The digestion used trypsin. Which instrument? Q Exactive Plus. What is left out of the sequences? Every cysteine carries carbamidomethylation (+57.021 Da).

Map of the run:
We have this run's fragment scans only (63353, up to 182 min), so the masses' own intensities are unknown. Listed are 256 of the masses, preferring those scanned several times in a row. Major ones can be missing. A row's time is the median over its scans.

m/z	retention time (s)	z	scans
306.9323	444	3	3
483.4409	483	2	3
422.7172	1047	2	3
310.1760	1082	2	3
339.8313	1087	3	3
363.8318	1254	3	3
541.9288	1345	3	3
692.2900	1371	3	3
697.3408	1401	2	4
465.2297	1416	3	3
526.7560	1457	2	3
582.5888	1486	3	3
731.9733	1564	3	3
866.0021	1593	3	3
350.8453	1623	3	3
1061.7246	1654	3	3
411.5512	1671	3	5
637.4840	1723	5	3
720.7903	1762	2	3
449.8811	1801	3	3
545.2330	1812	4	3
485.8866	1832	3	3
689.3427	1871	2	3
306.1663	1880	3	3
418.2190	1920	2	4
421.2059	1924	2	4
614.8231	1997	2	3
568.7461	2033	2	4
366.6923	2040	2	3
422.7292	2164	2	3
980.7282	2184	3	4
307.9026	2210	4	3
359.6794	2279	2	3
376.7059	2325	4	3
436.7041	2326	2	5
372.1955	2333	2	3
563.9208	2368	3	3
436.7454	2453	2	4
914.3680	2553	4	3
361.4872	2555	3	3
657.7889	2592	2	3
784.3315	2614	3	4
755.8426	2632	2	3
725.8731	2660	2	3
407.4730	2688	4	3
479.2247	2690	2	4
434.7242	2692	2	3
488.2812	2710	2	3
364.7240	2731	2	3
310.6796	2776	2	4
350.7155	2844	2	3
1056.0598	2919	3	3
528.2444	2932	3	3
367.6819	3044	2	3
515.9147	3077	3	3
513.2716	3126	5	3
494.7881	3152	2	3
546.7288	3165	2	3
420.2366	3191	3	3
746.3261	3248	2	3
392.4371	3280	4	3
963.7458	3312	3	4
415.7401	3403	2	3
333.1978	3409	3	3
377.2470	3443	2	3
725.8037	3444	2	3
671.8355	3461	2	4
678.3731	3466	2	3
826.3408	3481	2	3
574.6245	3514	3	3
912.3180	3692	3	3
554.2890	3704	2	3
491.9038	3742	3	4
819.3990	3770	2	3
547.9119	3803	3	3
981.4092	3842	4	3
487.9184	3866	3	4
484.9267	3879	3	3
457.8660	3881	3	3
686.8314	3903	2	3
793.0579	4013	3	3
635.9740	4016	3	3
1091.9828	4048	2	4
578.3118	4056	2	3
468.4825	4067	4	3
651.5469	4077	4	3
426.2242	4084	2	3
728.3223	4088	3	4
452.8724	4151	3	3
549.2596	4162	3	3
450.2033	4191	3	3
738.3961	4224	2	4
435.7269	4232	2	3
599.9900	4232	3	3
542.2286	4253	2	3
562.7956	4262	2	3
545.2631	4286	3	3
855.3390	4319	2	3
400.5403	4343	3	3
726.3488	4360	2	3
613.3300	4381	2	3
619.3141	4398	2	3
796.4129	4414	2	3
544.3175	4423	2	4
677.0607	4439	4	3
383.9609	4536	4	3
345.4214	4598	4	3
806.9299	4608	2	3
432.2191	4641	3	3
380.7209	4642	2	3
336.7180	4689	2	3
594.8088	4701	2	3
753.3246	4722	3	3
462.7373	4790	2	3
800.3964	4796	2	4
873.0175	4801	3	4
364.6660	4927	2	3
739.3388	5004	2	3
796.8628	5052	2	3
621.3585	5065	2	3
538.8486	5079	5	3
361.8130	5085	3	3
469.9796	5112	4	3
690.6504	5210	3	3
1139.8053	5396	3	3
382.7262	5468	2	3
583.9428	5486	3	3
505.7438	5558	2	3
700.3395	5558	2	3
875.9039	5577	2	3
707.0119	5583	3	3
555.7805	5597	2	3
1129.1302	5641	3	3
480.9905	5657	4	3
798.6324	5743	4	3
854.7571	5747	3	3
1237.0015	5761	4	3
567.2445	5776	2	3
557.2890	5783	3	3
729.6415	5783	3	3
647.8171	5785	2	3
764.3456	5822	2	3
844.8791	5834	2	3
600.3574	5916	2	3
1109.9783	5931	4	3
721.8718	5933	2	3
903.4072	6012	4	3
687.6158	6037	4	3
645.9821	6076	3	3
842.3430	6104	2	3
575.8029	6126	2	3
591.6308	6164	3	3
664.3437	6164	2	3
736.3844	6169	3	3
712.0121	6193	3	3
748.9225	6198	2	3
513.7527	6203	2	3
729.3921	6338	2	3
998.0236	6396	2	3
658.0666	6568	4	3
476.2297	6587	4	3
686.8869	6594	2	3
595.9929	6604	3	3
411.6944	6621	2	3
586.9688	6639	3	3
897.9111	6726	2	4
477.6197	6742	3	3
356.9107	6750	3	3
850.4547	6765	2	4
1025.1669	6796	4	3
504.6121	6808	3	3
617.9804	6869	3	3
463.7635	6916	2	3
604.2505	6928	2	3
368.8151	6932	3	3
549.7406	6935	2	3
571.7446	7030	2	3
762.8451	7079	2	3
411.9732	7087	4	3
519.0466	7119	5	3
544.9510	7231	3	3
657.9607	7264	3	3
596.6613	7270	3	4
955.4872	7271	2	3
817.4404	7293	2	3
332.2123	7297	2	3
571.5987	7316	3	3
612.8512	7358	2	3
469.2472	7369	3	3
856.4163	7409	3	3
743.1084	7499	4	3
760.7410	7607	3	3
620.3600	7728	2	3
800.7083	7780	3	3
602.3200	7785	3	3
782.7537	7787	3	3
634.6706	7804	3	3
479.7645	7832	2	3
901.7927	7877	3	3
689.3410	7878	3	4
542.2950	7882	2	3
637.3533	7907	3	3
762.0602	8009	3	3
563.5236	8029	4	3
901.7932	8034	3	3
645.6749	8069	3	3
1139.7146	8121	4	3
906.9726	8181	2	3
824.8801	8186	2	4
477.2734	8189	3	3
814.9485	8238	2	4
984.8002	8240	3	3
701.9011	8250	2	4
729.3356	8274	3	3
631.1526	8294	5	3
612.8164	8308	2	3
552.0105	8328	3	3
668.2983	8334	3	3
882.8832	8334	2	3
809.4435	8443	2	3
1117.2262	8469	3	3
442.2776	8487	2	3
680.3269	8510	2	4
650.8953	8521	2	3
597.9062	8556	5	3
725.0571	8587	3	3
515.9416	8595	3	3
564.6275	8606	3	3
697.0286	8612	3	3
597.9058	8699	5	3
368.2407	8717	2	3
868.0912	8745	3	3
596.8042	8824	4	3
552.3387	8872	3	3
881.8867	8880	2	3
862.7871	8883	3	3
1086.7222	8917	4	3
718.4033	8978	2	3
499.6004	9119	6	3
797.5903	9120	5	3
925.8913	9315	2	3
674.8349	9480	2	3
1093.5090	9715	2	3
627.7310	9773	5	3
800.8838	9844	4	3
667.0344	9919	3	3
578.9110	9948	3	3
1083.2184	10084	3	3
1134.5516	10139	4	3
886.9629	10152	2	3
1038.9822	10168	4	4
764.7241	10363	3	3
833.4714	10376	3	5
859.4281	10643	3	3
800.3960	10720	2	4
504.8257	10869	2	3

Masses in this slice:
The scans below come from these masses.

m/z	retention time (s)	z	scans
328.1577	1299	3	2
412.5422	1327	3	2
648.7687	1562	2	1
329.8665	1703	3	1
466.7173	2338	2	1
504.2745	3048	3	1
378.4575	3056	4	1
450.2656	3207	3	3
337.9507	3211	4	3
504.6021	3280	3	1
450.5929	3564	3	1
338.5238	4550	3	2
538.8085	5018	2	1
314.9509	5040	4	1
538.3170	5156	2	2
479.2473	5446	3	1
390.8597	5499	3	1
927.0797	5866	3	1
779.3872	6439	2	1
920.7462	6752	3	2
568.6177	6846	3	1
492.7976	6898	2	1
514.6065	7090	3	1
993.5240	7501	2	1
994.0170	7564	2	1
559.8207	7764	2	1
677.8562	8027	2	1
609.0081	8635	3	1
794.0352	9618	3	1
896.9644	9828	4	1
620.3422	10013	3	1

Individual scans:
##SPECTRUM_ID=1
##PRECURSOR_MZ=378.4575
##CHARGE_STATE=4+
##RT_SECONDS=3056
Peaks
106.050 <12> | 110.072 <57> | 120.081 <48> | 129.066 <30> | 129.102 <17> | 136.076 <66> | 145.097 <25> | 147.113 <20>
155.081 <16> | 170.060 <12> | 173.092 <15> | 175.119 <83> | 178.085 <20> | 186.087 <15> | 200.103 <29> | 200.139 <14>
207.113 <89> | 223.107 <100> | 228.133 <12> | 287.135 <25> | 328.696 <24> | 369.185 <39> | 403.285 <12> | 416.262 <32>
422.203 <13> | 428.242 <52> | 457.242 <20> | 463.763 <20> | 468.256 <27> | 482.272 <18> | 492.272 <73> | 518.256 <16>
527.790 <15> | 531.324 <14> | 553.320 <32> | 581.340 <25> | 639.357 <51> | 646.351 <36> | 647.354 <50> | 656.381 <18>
First choice: TANLGAGAAQPLRDR (very strong)
Peak assignments: 145.10 is a2; 155.08 is b2-H2O; 173.09 is b2; 175.12 is y1; 186.09 is internal-GAG; 200.10 is internal-AGA; 287.14 is b3; 328.70 is y5++; 428.24 is y7++; 457.24 is b5; 463.76 is y8++; 482.27 is internal-PLRD; 492.27 is y9++; 527.79 is y10++; 639.36 is y5-NH3; 656.38 is y5
Likely also present: RPDVLHQLR (3+), giving 369.19 is b3; 416.26 is y3; 468.26 is b4; 553.32 is y4; 581.34 is b5

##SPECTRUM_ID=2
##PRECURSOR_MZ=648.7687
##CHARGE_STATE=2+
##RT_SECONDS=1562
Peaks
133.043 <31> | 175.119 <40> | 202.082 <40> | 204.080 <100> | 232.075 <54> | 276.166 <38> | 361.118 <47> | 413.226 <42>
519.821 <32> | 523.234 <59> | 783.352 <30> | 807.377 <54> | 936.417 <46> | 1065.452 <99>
First choice: CAEETNSAVCR (strong)
Peak assignments: 133.04 is a1; 175.12 is y1; 202.08 is internal-NS; 204.08 is a2; 232.08 is b2; 361.12 is b3; 807.38 is y7; 936.42 is y8; 1065.45 is y9

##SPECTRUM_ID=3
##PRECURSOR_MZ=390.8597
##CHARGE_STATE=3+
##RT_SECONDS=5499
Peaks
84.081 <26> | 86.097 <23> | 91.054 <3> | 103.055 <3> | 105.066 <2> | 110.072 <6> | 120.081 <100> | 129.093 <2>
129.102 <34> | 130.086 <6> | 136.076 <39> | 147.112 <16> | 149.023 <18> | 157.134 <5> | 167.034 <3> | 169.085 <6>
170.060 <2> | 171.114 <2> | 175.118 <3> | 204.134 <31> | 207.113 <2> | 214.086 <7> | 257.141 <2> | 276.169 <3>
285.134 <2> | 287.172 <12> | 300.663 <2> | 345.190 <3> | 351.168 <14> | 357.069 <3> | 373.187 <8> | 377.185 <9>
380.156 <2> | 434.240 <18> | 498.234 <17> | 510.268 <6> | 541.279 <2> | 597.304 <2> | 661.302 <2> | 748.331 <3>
First choice: FKFSYFM[Oxidation]GK (very strong)
Peak assignments: 84.08 is Imm-K-NH3; 120.08 is Imm-F; 129.10 is y1-H2O; 130.09 is y1-NH3; 136.08 is Imm-Y; 147.11 is y1; 204.13 is y2; 276.17 is b2; 287.17 is y3-CH4SO; 351.17 is y3; 434.24 is y4-CH4SO; 498.23 is y4; 510.27 is b4; 597.30 is y5-CH4SO; 661.30 is y5; 748.33 is y6

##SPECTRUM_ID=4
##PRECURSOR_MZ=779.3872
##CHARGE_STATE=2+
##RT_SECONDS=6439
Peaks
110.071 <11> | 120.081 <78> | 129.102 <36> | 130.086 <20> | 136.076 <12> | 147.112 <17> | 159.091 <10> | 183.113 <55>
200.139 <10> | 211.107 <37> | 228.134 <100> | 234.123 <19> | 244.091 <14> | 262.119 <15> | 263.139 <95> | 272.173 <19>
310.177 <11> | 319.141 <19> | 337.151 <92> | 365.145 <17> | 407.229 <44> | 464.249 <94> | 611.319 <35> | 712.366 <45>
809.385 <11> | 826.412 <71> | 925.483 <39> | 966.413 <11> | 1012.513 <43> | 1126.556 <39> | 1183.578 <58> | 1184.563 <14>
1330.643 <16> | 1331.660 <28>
First choice: LNFGNSVNTFGPYK (very strong)
Peak assignments: 120.08 is Imm-F; 129.10 is y1-H2O; 130.09 is y1-NH3; 136.08 is Imm-Y; 147.11 is y1; 200.14 is a2; 211.11 is b2-NH3; 228.13 is b2; 234.12 is internal-NF-CO; 262.12 is internal-NF; 310.18 is y2; 319.14 is internal-NFG; 407.23 is y3; 464.25 is y4; 611.32 is y5; 712.37 is y6; 809.39 is y7-NH3; 826.41 is y7; 925.48 is y8; 1012.51 is y9; 1126.56 is y10; 1183.58 is y11; 1330.64 is y12

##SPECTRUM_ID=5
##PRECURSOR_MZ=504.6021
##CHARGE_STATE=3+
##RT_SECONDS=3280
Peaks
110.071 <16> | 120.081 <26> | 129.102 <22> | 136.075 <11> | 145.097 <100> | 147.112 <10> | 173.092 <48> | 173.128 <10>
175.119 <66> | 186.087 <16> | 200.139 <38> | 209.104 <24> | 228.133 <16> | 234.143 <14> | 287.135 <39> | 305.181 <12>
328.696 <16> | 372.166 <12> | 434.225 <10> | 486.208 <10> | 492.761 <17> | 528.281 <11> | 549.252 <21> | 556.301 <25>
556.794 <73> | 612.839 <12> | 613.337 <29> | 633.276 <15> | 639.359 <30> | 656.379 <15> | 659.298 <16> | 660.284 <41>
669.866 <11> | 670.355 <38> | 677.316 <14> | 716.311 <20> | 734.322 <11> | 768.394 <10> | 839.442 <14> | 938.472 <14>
Relative to scan 1, this peptide measures about 0.98 Da heavier. Shared peaks include scan 1's b2, b3, y1, y5 and y5++. Shifted by that mass, divided by the ion's charge: scan 1's y9++ to 492.76.
First choice: TANLGAGAAQ[Deamidated]PLRDR (strong)
Peak assignments: 145.10 is a2; 173.09 is b2; 175.12 is y1; 186.09 is internal-AN; 200.14 is internal-NL-CO; 228.13 is internal-NL; 287.14 is b3; 328.70 is y5++; 492.76 is y9++; 528.28 is b6; 556.79 is y11++; 613.34 is y12++; 639.36 is y5-NH3; 656.38 is y5; 670.36 is y13++; 768.39 is y6-NH3; 839.44 is y7-NH3

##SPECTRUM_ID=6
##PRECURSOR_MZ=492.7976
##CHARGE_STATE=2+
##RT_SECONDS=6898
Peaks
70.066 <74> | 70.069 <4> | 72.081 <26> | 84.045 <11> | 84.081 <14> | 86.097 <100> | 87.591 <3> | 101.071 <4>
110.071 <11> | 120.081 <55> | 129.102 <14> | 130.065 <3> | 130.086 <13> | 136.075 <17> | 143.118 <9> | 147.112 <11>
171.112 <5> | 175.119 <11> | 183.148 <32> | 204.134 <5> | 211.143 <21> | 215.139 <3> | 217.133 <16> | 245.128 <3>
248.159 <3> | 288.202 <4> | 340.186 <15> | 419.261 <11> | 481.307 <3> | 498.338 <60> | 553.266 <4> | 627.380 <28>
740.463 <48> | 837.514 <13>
First choice: FPLEPIIR (very strong)
Peak assignments: 70.07 is Imm-P; 84.05 is Imm-E-H2O; 86.10 is Imm-L/I; 120.08 is Imm-F; 175.12 is y1; 183.15 is internal-PL-CO; 211.14 is internal-PL; 217.13 is a2; 245.13 is b2; 288.20 is y2; 340.19 is internal-PLE; 419.26 is y7++; 481.31 is y4-NH3; 498.34 is y4; 627.38 is y5; 740.46 is y6; 837.51 is y7

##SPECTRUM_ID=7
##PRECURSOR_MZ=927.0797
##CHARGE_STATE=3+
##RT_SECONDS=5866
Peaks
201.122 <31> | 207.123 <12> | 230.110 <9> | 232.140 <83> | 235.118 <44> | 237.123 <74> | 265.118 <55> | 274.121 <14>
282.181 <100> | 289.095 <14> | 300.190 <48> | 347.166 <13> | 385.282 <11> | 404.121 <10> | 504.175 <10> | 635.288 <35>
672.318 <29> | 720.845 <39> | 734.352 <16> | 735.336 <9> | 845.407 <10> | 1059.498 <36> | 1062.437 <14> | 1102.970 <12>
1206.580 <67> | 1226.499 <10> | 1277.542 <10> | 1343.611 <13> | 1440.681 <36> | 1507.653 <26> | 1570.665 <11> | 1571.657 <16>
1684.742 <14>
First choice: LSVLCQDNYLTQDSEEM[Oxidation]VCKDGR selected as M+3 (moderate) or LSVLCQDN[Deamidated]YLTQDSEEM[Oxidation]VCKDGR selected as M+2 (very weak)
Peak assignments for the first candidate: 201.12 is b2; 232.14 is y2; 274.12 is internal-LC; 282.18 is b3-H2O; 289.10 is internal-CQ; 300.19 is b3; 347.17 is y3; 404.12 is internal-CQD; 635.29 is y5; 734.35 is y6; 1206.58 is b10; 1226.50 is y10; 1277.54 is y11-CH4SO; 1570.67 is y13; 1571.66 is y13 isotope

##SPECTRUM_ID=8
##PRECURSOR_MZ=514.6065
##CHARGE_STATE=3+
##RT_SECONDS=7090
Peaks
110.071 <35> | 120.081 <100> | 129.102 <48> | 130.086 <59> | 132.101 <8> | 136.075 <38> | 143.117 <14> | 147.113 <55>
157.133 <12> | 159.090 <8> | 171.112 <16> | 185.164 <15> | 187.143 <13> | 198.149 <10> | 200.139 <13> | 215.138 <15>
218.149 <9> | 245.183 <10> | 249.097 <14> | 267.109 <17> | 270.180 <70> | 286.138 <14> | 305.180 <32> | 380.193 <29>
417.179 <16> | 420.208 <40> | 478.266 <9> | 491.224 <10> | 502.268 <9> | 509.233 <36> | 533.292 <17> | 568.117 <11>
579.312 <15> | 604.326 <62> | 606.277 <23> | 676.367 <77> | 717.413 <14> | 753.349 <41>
First choice: EHLEPFIPTSMIK (very strong)
Peak assignments: 110.07 is Imm-H; 120.08 is Imm-F; 129.10 is y1-H2O; 130.09 is y1-NH3; 147.11 is y1; 249.10 is b2-H2O; 267.11 is b2; 286.14 is internal-PTS; 380.19 is b3; 417.18 is internal-PTSM; 478.27 is y4; 491.22 is b4-H2O; 509.23 is b4; 579.31 is y5; 606.28 is b5; 676.37 is y6; 753.35 is b6

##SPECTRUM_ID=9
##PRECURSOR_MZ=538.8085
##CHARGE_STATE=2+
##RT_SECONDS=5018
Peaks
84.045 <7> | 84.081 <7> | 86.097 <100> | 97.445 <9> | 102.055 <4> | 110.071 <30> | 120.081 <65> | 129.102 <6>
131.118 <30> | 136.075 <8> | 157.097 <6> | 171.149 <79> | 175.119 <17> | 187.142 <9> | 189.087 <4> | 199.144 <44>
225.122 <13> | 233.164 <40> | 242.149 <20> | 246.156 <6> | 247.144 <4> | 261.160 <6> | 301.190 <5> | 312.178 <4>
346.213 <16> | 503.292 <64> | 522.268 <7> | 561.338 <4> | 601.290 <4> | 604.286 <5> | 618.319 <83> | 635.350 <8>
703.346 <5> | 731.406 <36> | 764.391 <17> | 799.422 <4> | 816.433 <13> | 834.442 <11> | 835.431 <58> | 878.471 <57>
First choice: VVFLN[Deamidated]TQVR (very strong)
Peak assignments: 84.05 is Imm-Q-NH3; 86.10 is Imm-L/I; 120.08 is Imm-F; 171.15 is a2; 175.12 is y1; 199.14 is b2; 233.16 is internal-FL-CO; 247.14 is internal-VF; 261.16 is internal-FL; 346.21 is b3; 503.29 is y4; 601.29 is y5-NH3; 618.32 is y5; 731.41 is y6; 878.47 is y7

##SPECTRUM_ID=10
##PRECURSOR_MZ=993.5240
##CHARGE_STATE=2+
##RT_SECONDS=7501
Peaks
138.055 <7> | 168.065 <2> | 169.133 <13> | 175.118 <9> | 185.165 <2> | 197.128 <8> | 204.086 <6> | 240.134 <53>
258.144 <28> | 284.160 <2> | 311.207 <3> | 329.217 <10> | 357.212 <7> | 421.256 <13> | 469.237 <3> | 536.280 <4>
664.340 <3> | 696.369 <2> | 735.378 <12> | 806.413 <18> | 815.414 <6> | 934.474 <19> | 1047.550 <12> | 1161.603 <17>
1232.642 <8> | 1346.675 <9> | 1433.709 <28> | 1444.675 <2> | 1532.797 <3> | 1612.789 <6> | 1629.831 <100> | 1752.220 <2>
First choice: GSLVPVSNANLQAAQDFVR (very strong)
Peak assignments: 169.13 is internal-VP-CO; 175.12 is y1; 197.13 is internal-VP; 240.13 is b3-H2O; 258.14 is b3; 284.16 is internal-PVS; 329.22 is a4; 357.21 is b4; 421.26 is y3; 469.24 is internal-PVSNA; 536.28 is y4; 664.34 is y5; 735.38 is y6; 806.41 is y7; 815.41 is y15++; 934.47 is y8; 1047.55 is y9; 1161.60 is y10; 1232.64 is y11; 1346.68 is y12; 1433.71 is y13; 1612.79 is y15-NH3; 1629.83 is y15

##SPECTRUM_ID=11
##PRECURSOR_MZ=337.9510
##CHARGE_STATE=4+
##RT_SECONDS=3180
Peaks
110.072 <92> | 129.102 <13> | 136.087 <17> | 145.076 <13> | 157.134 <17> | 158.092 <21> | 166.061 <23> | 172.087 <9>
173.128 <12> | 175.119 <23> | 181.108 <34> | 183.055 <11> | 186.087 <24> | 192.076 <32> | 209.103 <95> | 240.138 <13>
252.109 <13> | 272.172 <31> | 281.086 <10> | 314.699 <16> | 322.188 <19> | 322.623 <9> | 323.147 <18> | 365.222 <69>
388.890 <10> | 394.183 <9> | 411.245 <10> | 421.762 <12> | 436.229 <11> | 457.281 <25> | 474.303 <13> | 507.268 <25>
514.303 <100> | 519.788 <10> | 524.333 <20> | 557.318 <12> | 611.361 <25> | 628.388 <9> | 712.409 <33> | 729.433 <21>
First choice: LAHNAITSLRPR (very strong)
Peak assignments: 110.07 is Imm-H; 157.13 is a2; 158.09 is y1-NH3; 175.12 is y1; 181.11 is internal-AH-CO; 186.09 is internal-NA; 209.10 is internal-AH; 252.11 is internal-HN; 272.17 is y2; 314.70 is y5++; 322.19 is b3; 323.15 is internal-AHN; 365.22 is y6++; 388.89 is y10+++; 394.18 is internal-AHNA; 411.25 is y3-NH3; 421.76 is y7++; 436.23 is b4; 457.28 is y8++; 507.27 is b5; 514.30 is y9++; 524.33 is y4-NH3; 611.36 is y5-NH3; 628.39 is y5; 712.41 is y6-NH3; 729.43 is y6

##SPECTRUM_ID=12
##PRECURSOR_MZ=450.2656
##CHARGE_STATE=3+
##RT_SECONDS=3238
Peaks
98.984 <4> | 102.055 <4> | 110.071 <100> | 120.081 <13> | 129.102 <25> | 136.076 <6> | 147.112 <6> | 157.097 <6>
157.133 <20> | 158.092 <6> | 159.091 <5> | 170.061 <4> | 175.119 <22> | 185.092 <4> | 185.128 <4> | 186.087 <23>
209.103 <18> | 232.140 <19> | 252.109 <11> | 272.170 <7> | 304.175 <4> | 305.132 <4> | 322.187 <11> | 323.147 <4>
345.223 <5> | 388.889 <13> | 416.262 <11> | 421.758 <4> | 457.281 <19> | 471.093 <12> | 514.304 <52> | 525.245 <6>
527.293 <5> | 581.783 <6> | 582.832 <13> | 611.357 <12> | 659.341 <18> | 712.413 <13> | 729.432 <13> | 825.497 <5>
Same neutral mass as scan 11, at another charge. Recurring here: scan 11's b3, y1, y2, y6, y7++, y8++, y9++ and y10+++.
First choice: LAHNAITSLRPR (very strong)
Peak assignments: 110.07 is Imm-H; 157.13 is a2; 158.09 is y1-NH3; 175.12 is y1; 185.13 is b2; 186.09 is internal-NA; 209.10 is internal-AH; 252.11 is internal-HN; 272.17 is y2; 304.18 is b3-H2O; 322.19 is b3; 323.15 is internal-AHN; 388.89 is y10+++; 421.76 is y7++; 457.28 is y8++; 514.30 is y9++; 582.83 is y10++; 611.36 is y5-NH3; 712.41 is y6-NH3; 729.43 is y6; 825.50 is y7-NH3

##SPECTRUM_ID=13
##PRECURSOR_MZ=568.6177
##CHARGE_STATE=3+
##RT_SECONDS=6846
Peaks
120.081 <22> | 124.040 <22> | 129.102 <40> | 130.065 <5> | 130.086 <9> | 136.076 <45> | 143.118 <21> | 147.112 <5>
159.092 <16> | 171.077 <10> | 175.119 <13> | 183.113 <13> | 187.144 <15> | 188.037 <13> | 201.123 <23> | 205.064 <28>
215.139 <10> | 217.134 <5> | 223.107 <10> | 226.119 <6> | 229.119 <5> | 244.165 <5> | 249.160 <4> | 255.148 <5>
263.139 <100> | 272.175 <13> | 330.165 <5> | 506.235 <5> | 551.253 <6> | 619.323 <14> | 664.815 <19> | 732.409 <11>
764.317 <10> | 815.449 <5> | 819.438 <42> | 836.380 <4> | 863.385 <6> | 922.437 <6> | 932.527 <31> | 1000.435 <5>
First choice: YDKNQDVHTINLPF (strong)
Peak assignments: 120.08 is Imm-F; 136.08 is Imm-Y; 263.14 is y2; 551.25 is b9++; 664.82 is b11++; 764.32 is b6; 863.39 is b7; 1000.44 is b8

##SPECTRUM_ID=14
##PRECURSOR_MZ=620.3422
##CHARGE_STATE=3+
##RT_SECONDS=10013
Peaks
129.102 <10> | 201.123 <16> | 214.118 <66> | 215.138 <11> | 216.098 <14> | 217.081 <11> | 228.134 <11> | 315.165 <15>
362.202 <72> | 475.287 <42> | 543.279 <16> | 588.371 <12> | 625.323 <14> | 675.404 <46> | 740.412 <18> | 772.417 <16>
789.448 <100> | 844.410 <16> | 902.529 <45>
First choice: VNISEVSDIINSLLSQK (very strong)
Peak assignments: 129.10 is y1-H2O; 201.12 is internal-IS; 214.12 is b2; 216.10 is internal-SQ; 217.08 is internal-SE; 228.13 is internal-NI; 315.17 is internal-NIS; 362.20 is y3; 475.29 is y4; 543.28 is b5; 588.37 is y5; 625.32 is b6-NH3; 675.40 is y6; 772.42 is y7-NH3; 789.45 is y7; 844.41 is b8; 902.53 is y8

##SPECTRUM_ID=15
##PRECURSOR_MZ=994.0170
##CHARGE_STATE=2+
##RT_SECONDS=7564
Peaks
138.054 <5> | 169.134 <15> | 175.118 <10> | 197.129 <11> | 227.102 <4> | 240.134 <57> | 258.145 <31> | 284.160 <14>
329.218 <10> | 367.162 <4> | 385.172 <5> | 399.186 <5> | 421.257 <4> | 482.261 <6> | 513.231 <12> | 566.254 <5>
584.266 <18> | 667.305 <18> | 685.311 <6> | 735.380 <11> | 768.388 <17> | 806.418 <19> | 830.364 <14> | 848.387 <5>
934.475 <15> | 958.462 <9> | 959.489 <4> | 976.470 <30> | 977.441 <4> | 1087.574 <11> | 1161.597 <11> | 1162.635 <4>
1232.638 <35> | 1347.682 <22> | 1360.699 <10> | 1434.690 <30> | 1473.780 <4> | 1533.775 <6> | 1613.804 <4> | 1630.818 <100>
Relative to scan 10, this peptide measures about 0.99 Da heavier. Recurring here: that scan's b3, y1, y3, y6, y7, y8, y10 and y11. Shifted by that mass: that scan's y12 to 1347.68, y13 to 1434.69, y15 to 1630.82.
First choice: GSLVPVSN[Deamidated]ANLQAAQDFVR (very strong)
Peak assignments: 169.13 is internal-VP-CO; 175.12 is y1; 197.13 is internal-VP; 240.13 is b3-H2O; 258.15 is b3; 284.16 is internal-PVS; 399.19 is internal-PVSN[Deamidated]; 421.26 is y3; 584.27 is internal-PVSN[Deamidated]AN; 735.38 is y6; 806.42 is y7; 934.48 is y8; 1161.60 is y10; 1232.64 is y11; 1347.68 is y12; 1434.69 is y13; 1533.78 is y14; 1613.80 is y15-NH3; 1630.82 is y15

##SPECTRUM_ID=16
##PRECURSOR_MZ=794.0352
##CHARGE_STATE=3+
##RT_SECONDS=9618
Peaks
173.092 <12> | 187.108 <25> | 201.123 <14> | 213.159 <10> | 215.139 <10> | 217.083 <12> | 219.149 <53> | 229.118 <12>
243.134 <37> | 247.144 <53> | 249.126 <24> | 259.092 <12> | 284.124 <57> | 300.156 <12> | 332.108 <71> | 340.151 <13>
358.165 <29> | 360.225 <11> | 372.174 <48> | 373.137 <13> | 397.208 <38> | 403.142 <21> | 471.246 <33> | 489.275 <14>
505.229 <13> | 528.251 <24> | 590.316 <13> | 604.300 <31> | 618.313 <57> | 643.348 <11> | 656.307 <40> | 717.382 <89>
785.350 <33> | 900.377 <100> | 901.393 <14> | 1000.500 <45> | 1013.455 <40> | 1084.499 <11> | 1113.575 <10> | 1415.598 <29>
First choice: FVIEEVPGELMQEDLATDDVM (strong)
Peak assignments: 219.15 is a2; 247.14 is b2; 249.13 is y2; 284.12 is internal-PGE; 300.16 is internal-GEL; 332.11 is internal-TDD; 360.23 is b3; 372.17 is internal-IEE; 373.14 is internal-QED; 397.21 is internal-PGEL; 403.14 is internal-ATDD; 471.25 is internal-VIEE; 489.28 is b4; 528.25 is internal-PGELM; 590.32 is a5; 618.31 is b5; 656.31 is internal-PGELMQ; 717.38 is b6; 1000.50 is b9; 1113.58 is b10

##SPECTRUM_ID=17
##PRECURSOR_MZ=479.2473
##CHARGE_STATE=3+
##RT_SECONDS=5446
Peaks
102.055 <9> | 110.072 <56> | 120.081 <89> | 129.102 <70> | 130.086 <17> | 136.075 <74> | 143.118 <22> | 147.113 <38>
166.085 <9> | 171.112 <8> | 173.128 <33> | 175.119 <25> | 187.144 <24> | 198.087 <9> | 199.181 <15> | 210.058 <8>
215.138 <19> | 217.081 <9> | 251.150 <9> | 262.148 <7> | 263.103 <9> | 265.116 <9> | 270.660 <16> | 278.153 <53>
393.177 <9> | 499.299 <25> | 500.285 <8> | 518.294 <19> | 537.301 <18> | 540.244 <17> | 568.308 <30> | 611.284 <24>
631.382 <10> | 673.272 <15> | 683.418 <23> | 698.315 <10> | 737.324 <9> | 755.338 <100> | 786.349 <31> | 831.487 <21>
First choice: PKENVLGSAFDMK (very strong)
Peak assignments: 102.06 is Imm-E; 120.08 is Imm-F; 129.10 is y1-H2O; 130.09 is y1-NH3; 147.11 is y1; 278.15 is y2; 393.18 is y3; 540.24 is y4; 568.31 is b5; 611.28 is y5; 698.32 is y6; 737.32 is y7-H2O; 755.34 is y7

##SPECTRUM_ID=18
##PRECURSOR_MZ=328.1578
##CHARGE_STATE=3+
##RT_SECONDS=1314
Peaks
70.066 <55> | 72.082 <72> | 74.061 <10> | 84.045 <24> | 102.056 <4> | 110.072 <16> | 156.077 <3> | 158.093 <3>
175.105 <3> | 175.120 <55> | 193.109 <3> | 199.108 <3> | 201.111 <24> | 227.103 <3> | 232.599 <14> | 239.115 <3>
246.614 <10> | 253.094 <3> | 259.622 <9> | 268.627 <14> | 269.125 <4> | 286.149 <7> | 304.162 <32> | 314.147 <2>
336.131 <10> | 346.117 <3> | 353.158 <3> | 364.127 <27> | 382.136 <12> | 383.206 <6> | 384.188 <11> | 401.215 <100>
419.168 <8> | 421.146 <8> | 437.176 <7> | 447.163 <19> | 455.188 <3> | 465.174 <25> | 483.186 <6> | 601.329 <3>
First choice: EDHTVPER (very strong)
Peak assignments: 70.07 is Imm-P; 72.08 is Imm-V; 74.06 is Imm-T; 84.05 is Imm-E-H2O; 102.06 is a1; 110.07 is Imm-H; 158.09 is y1-NH3; 175.12 is y1; 199.11 is internal-PE-CO; 201.11 is y3++; 227.10 is internal-PE; 239.12 is internal-HT; 253.09 is internal-DH; 286.15 is y2-H2O; 304.16 is y2; 364.13 is b3-H2O; 382.14 is b3; 383.21 is y3-H2O; 384.19 is y3-NH3; 401.22 is y3; 455.19 is a4; 465.17 is b4-H2O; 483.19 is b4; 601.33 is y5

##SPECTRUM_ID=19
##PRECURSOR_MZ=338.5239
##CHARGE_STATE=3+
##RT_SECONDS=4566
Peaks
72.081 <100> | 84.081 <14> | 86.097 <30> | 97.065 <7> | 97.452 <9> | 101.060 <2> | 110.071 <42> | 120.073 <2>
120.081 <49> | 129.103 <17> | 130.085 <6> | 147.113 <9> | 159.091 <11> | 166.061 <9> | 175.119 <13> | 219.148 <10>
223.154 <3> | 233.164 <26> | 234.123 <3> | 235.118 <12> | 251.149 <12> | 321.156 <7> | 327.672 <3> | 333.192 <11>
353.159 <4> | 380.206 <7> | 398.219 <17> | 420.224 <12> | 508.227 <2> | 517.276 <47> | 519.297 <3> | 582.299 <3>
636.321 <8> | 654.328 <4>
First choice: VFIHPSWK (very strong)
Peak assignments: 72.08 is Imm-V; 84.08 is Imm-K-NH3; 86.10 is Imm-L/I; 110.07 is Imm-H; 120.08 is Imm-F; 129.10 is y1-H2O; 130.09 is y1-NH3; 147.11 is y1; 159.09 is Imm-W; 219.15 is a2; 223.15 is internal-IH-CO; 235.12 is internal-HP; 251.15 is internal-IH; 327.67 is y5++; 333.19 is y2; 398.22 is internal-FIH; 420.22 is y3; 508.23 is internal-HPSW; 517.28 is y4; 636.32 is y5-H2O

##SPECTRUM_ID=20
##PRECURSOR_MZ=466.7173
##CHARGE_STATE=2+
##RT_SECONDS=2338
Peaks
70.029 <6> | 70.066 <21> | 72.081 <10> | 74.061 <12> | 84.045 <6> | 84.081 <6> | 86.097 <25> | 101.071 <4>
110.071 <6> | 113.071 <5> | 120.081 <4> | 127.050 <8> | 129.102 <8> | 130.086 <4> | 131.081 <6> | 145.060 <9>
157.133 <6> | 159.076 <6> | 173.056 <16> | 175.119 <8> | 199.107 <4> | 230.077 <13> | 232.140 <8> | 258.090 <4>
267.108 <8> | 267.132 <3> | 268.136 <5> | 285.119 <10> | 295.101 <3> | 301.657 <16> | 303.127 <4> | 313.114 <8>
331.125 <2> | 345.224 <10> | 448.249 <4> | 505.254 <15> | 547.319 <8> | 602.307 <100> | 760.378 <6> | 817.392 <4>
First choice: N[Deamidated]GGTPCLGR (very strong)
Peak assignments: 70.07 is Imm-P; 74.06 is Imm-T; 86.10 is Imm-L/I; 131.08 is internal-GT-CO; 145.06 is a2; 159.08 is internal-GT; 173.06 is b2; 175.12 is y1; 199.11 is internal-TP; 230.08 is b3; 232.14 is y2; 258.09 is internal-PC; 301.66 is y5++; 303.13 is a4; 313.11 is b4-H2O; 331.13 is b4; 345.22 is y3; 505.25 is y4; 602.31 is y5; 760.38 is y7; 817.39 is y8

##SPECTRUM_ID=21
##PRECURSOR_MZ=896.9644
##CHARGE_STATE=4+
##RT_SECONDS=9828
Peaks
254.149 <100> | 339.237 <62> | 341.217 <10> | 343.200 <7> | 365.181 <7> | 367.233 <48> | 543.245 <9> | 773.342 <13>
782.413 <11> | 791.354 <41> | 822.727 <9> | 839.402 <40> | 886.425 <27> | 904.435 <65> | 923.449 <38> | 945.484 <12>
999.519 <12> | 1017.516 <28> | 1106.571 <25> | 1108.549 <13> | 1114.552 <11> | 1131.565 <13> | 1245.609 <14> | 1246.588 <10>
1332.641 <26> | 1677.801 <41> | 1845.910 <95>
First choice: SPSVGDTFILNLQPVGIPAPTFSHYYYMIISR selected as M+1 (strong)
Peak assignments: 254.15 is internal-PVG; 341.22 is internal-ILN; 367.23 is internal-PVGI; 543.25 is b6; 773.34 is b8-H2O; 782.41 is y6; 791.35 is b8; 839.40 is y13++; 886.43 is b9-H2O; 904.44 is b9; 923.45 is y15++; 945.48 is y7; 999.52 is b10-H2O; 1017.52 is b10; 1106.57 is y19++; 1108.55 is y8; 1114.55 is b11-NH3; 1131.57 is b11; 1245.61 is y9; 1332.64 is y10; 1677.80 is y13; 1845.91 is y15

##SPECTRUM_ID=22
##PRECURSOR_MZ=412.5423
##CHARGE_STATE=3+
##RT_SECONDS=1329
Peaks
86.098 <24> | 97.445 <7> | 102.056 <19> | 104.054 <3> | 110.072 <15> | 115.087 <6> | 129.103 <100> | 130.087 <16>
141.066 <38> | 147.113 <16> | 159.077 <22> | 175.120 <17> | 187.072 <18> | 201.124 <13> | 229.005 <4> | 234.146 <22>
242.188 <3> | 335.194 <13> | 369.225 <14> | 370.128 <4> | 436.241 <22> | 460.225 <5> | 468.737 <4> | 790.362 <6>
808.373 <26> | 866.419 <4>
First choice: ADLKNEETTSK (very strong)
Peak assignments: 86.10 is Imm-L/I; 102.06 is Imm-E; 129.10 is y1-H2O; 130.09 is y1-NH3; 147.11 is y1; 159.08 is a2; 187.07 is b2; 234.15 is y2; 242.19 is internal-LK; 335.19 is y3; 436.24 is y4; 460.23 is y8-NH3++; 468.74 is y8++; 790.36 is y7-H2O; 808.37 is y7

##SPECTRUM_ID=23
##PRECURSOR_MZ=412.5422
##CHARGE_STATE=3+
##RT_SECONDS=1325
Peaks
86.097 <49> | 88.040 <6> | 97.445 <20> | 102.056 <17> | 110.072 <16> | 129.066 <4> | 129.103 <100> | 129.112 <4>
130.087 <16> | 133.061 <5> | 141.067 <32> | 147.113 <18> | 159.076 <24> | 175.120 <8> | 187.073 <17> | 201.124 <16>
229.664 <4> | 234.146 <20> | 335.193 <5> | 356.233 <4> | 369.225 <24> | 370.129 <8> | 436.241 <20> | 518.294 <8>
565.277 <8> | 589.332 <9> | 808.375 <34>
The same precursor as scan 22 and at about the same time. The peaks in common include scan 22's b2, y1, y2, y3, y4 and y7.
First choice: ADLKNEETTSK (very strong)
Peak assignments: 86.10 is Imm-L/I; 88.04 is Imm-D; 102.06 is Imm-E; 129.10 is y1-H2O; 130.09 is y1-NH3; 147.11 is y1; 159.08 is a2; 187.07 is b2; 234.15 is y2; 335.19 is y3; 436.24 is y4; 565.28 is y5; 808.38 is y7

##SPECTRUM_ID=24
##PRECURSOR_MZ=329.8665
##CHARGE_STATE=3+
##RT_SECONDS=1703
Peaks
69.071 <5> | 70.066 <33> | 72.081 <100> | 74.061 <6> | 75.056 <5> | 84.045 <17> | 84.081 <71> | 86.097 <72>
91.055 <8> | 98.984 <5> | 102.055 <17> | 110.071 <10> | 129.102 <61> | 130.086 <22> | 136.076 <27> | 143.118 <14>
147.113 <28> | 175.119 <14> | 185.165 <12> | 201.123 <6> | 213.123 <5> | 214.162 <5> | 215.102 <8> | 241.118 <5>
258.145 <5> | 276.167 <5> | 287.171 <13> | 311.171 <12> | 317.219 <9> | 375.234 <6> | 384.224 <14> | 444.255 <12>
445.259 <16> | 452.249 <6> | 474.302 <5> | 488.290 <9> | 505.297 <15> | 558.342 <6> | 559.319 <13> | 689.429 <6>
First choice: KSAPVSTGIK (very strong)
Peak assignments: 70.07 is Imm-P; 72.08 is Imm-V; 74.06 is y1++; 84.08 is Imm-K-NH3; 86.10 is Imm-L/I; 129.10 is y1-H2O; 130.09 is y1-NH3; 147.11 is y1; 201.12 is y4-NH3++; 287.17 is b3; 317.22 is y3; 384.22 is b4; 505.30 is y5

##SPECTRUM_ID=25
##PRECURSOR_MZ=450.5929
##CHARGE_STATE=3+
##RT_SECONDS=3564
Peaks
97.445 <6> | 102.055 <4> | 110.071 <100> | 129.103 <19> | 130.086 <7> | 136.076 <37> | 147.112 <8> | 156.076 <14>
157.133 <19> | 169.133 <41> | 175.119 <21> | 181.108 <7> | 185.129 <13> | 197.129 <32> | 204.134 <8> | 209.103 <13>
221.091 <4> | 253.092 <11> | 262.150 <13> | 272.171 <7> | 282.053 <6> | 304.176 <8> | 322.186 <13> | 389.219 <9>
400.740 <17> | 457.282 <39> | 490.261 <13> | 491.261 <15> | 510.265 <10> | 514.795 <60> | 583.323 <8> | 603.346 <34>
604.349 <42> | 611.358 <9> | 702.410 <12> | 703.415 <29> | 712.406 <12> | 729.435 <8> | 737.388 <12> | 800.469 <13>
Against scan 12, the neutral mass is about 0.98 Da heavier. Shared peaks include scan 12's b2, b3, y1, y2, y6 and y8++. Moved by the same mass, divided by the ion's charge: scan 12's y9++ to 514.80, y10++ to 583.32, y10+++ to 389.22.
First choice: LAHN[Deamidated]AITSLRPR (very strong)
Peak assignments: 110.07 is Imm-H; 157.13 is a2; 175.12 is y1; 181.11 is internal-AH-CO; 185.13 is b2; 209.10 is internal-AH; 253.09 is internal-HN[Deamidated]; 272.17 is y2; 304.18 is b3-H2O; 322.19 is b3; 389.22 is y10+++; 457.28 is y8++; 514.80 is y9++; 583.32 is y10++; 611.36 is y5-NH3; 712.41 is y6-NH3; 729.44 is y6

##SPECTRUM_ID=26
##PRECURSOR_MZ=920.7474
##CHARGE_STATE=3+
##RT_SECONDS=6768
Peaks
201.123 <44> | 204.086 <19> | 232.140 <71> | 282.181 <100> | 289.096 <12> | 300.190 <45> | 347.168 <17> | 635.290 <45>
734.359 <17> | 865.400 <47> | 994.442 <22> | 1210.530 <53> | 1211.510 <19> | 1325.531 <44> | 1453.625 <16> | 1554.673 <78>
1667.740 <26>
First choice: LSVLCQDNYLTQDSEEMVCKDGR (very strong)
Peak assignments: 201.12 is b2; 232.14 is y2; 282.18 is b3-H2O; 289.10 is internal-CQ; 300.19 is b3; 347.17 is y3; 635.29 is y5; 734.36 is y6; 865.40 is y7; 994.44 is y8; 1210.53 is y10; 1325.53 is y11; 1453.63 is y12; 1554.67 is y13; 1667.74 is y14

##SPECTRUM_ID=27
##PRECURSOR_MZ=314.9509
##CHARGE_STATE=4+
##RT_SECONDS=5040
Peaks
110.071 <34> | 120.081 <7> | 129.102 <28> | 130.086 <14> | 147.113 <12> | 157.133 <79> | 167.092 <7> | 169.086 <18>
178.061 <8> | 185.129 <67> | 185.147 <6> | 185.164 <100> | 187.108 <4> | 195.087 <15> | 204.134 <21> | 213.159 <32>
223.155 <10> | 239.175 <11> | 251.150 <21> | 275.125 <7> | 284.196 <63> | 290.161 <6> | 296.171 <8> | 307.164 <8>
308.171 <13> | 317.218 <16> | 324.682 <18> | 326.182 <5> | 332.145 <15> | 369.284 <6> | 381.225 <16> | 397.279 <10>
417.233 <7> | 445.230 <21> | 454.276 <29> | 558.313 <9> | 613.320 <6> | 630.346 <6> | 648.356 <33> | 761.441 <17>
First choice: AIVIVLGHHLGK (very strong)
Peak assignments: 110.07 is Imm-H; 129.10 is y1-H2O; 130.09 is y1-NH3; 147.11 is y1; 157.13 is a2; 167.09 is internal-GH-CO; 185.13 is b2; 185.16 is internal-IV-CO; 187.11 is y2-NH3; 195.09 is internal-GH; 204.13 is y2; 213.16 is internal-IV; 223.16 is internal-HL-CO; 251.15 is internal-HL; 275.13 is internal-HH; 284.20 is b3; 296.17 is y5++; 308.17 is internal-LGH; 317.22 is y3; 324.68 is y6++; 332.15 is internal-GHH; 369.28 is a4; 381.23 is y7++; 397.28 is b4; 445.23 is internal-LGHH; 454.28 is y4; 648.36 is y6; 761.44 is y7

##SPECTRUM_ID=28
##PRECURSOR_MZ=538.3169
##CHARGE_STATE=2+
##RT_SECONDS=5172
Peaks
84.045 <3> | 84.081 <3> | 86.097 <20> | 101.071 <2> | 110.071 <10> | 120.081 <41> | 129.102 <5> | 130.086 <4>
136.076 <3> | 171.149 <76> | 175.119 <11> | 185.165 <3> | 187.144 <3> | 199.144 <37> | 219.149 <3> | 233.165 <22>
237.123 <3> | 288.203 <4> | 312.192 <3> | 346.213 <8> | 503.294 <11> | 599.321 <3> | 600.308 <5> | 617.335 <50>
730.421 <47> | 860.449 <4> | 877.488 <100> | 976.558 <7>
Relative to scan 9, the neutral mass is about 0.98 Da lighter. Shared peaks include that scan's b2, b3, y1 and y4. Moved by the same mass: scan 9's y5 to 617.34, y6 to 730.42, y7 to 877.49.
First choice: VVFLNTQVR (very strong)
Peak assignments: 84.05 is Imm-Q-NH3; 86.10 is Imm-L/I; 101.07 is Imm-Q; 120.08 is Imm-F; 171.15 is a2; 175.12 is y1; 199.14 is b2; 346.21 is b3; 503.29 is y4; 599.32 is y5-H2O; 600.31 is y5-NH3; 617.34 is y5; 730.42 is y6; 877.49 is y7; 976.56 is y8

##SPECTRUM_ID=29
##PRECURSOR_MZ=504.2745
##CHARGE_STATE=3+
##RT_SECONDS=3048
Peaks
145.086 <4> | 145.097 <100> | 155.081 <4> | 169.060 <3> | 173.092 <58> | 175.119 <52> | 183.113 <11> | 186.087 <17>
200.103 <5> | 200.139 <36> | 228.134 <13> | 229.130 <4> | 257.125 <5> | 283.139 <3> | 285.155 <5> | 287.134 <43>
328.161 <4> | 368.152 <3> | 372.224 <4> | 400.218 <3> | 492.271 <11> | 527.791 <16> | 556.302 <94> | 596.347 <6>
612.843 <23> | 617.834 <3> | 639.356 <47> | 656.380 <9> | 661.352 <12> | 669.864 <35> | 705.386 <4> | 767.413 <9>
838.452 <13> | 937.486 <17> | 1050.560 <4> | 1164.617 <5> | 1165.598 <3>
The same neutral mass as scan 1, at another charge and at about the same time. The peaks in common include scan 1's b2, b3, y1, y5, y9++ and y10++.
First choice: TANLGAGAAQPLRDR (very strong)
Peak assignments: 145.10 is a2; 155.08 is b2-H2O; 173.09 is b2; 175.12 is y1; 186.09 is internal-AN; 200.10 is internal-AQ; 200.14 is internal-NL-CO; 228.13 is internal-NL; 257.13 is internal-GAGA; 285.16 is internal-NLG; 287.13 is b3; 328.16 is internal-GAAQ; 372.22 is a4; 400.22 is b4; 492.27 is y9++; 527.79 is y10++; 556.30 is y11++; 612.84 is y12++; 639.36 is y5-NH3; 656.38 is y5; 661.35 is y13-NH3++; 669.86 is y13++; 705.39 is y14++; 767.41 is y6-NH3; 838.45 is y7-NH3

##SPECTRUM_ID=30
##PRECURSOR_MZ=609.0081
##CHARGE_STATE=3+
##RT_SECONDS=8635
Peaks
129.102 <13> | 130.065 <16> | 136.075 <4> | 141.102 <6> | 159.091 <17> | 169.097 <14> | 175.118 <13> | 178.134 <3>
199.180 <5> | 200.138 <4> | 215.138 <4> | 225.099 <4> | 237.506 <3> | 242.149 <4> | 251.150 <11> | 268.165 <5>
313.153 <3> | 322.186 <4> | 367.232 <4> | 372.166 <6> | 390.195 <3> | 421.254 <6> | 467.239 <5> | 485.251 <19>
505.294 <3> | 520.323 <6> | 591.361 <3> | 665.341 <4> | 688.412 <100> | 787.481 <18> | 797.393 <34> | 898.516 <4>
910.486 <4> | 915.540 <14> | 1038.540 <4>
First choice: HLSFPTNIQVPAVVFR (very strong)
Peak assignments: 141.10 is internal-PA-CO; 169.10 is internal-PA; 175.12 is y1; 242.15 is internal-IQ; 251.15 is b2; 268.17 is internal-VPA; 322.19 is y2; 367.23 is internal-VPAV; 390.20 is b7-H2O++; 421.25 is y3; 467.24 is b4-H2O; 485.25 is b4; 520.32 is y4; 591.36 is y5; 665.34 is b6-H2O; 688.41 is y6; 787.48 is y7; 797.39 is b7; 898.52 is y8-NH3; 915.54 is y8; 1038.54 is b9

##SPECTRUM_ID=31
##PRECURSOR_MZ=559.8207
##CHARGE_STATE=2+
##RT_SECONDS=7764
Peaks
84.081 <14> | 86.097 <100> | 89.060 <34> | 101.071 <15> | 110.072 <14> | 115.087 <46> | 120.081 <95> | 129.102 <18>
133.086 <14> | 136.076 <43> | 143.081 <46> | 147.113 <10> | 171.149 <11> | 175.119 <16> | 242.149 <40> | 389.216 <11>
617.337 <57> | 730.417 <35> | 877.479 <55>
Relative to scan 28, this peptide measures about 43.01 Da heavier. Shared peaks include that scan's y1, y5, y6 and y7. Shifted by that mass: scan 28's b2 to 242.15, b3 to 389.22.
First choice: [Carbamyl]-VVFLNTQVR (strong)
Peak assignments: 86.10 is Imm-L/I; 101.07 is Imm-Q; 115.09 is a1; 120.08 is Imm-F; 143.08 is b1; 175.12 is y1; 242.15 is b2; 389.22 is b3; 617.34 is y5; 730.42 is y6; 877.48 is y7

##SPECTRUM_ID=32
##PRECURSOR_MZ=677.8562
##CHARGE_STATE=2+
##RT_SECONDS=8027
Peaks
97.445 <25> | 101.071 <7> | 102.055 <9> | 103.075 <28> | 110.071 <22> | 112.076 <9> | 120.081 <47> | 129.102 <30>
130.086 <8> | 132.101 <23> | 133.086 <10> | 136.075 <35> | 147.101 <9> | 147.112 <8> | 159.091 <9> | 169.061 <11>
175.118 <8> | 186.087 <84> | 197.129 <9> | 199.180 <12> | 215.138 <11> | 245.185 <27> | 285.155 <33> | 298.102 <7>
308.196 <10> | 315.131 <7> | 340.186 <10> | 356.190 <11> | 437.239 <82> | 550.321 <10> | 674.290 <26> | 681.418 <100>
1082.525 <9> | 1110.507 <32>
First choice: GQVASCAPPLEIL (very strong)
Peak assignments: 101.07 is Imm-Q; 102.06 is Imm-E; 132.10 is y1; 169.06 is b2-NH3; 186.09 is b2; 245.19 is y2; 285.16 is b3; 308.20 is internal-PPL; 340.19 is internal-PLE; 356.19 is b4; 437.24 is internal-PPLE; 550.32 is internal-PPLEI; 674.29 is b7; 681.42 is y6

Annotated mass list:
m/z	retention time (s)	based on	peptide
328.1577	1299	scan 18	EDHTVPER
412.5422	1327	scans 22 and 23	ADLKNEETTSK
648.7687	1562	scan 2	CAEETNSAVCR
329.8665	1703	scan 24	KSAPVSTGIK
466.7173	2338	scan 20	N[Deamidated]GGTPCLGR
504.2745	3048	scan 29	TANLGAGAAQPLRDR
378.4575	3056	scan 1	TANLGAGAAQPLRDR
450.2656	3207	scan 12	LAHNAITSLRPR
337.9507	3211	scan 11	LAHNAITSLRPR
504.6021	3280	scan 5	TANLGAGAAQ[Deamidated]PLRDR
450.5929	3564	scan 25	LAHN[Deamidated]AITSLRPR
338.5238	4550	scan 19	VFIHPSWK
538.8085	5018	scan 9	VVFLN[Deamidated]TQVR
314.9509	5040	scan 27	AIVIVLGHHLGK
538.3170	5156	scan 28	VVFLNTQVR
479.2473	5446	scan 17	PKENVLGSAFDMK
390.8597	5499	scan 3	FKFSYFM[Oxidation]GK
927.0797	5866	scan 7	LSVLCQDNYLTQDSEEM[Oxidation]VCKDGR selected as M+3 (uncertain)
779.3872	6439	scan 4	LNFGNSVNTFGPYK
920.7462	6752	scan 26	LSVLCQDNYLTQDSEEMVCKDGR
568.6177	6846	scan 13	YDKNQDVHTINLPF
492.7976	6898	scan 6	FPLEPIIR
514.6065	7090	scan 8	EHLEPFIPTSMIK
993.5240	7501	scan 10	GSLVPVSNANLQAAQDFVR
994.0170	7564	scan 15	GSLVPVSN[Deamidated]ANLQAAQDFVR
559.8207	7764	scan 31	[Carbamyl]-VVFLNTQVR
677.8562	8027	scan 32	GQVASCAPPLEIL
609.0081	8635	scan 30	HLSFPTNIQVPAVVFR
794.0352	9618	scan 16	FVIEEVPGELMQEDLATDDVM
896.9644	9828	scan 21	SPSVGDTFILNLQPVGIPAPTFSHYYYMIISR selected as M+1
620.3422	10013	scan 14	VNISEVSDIINSLLSQK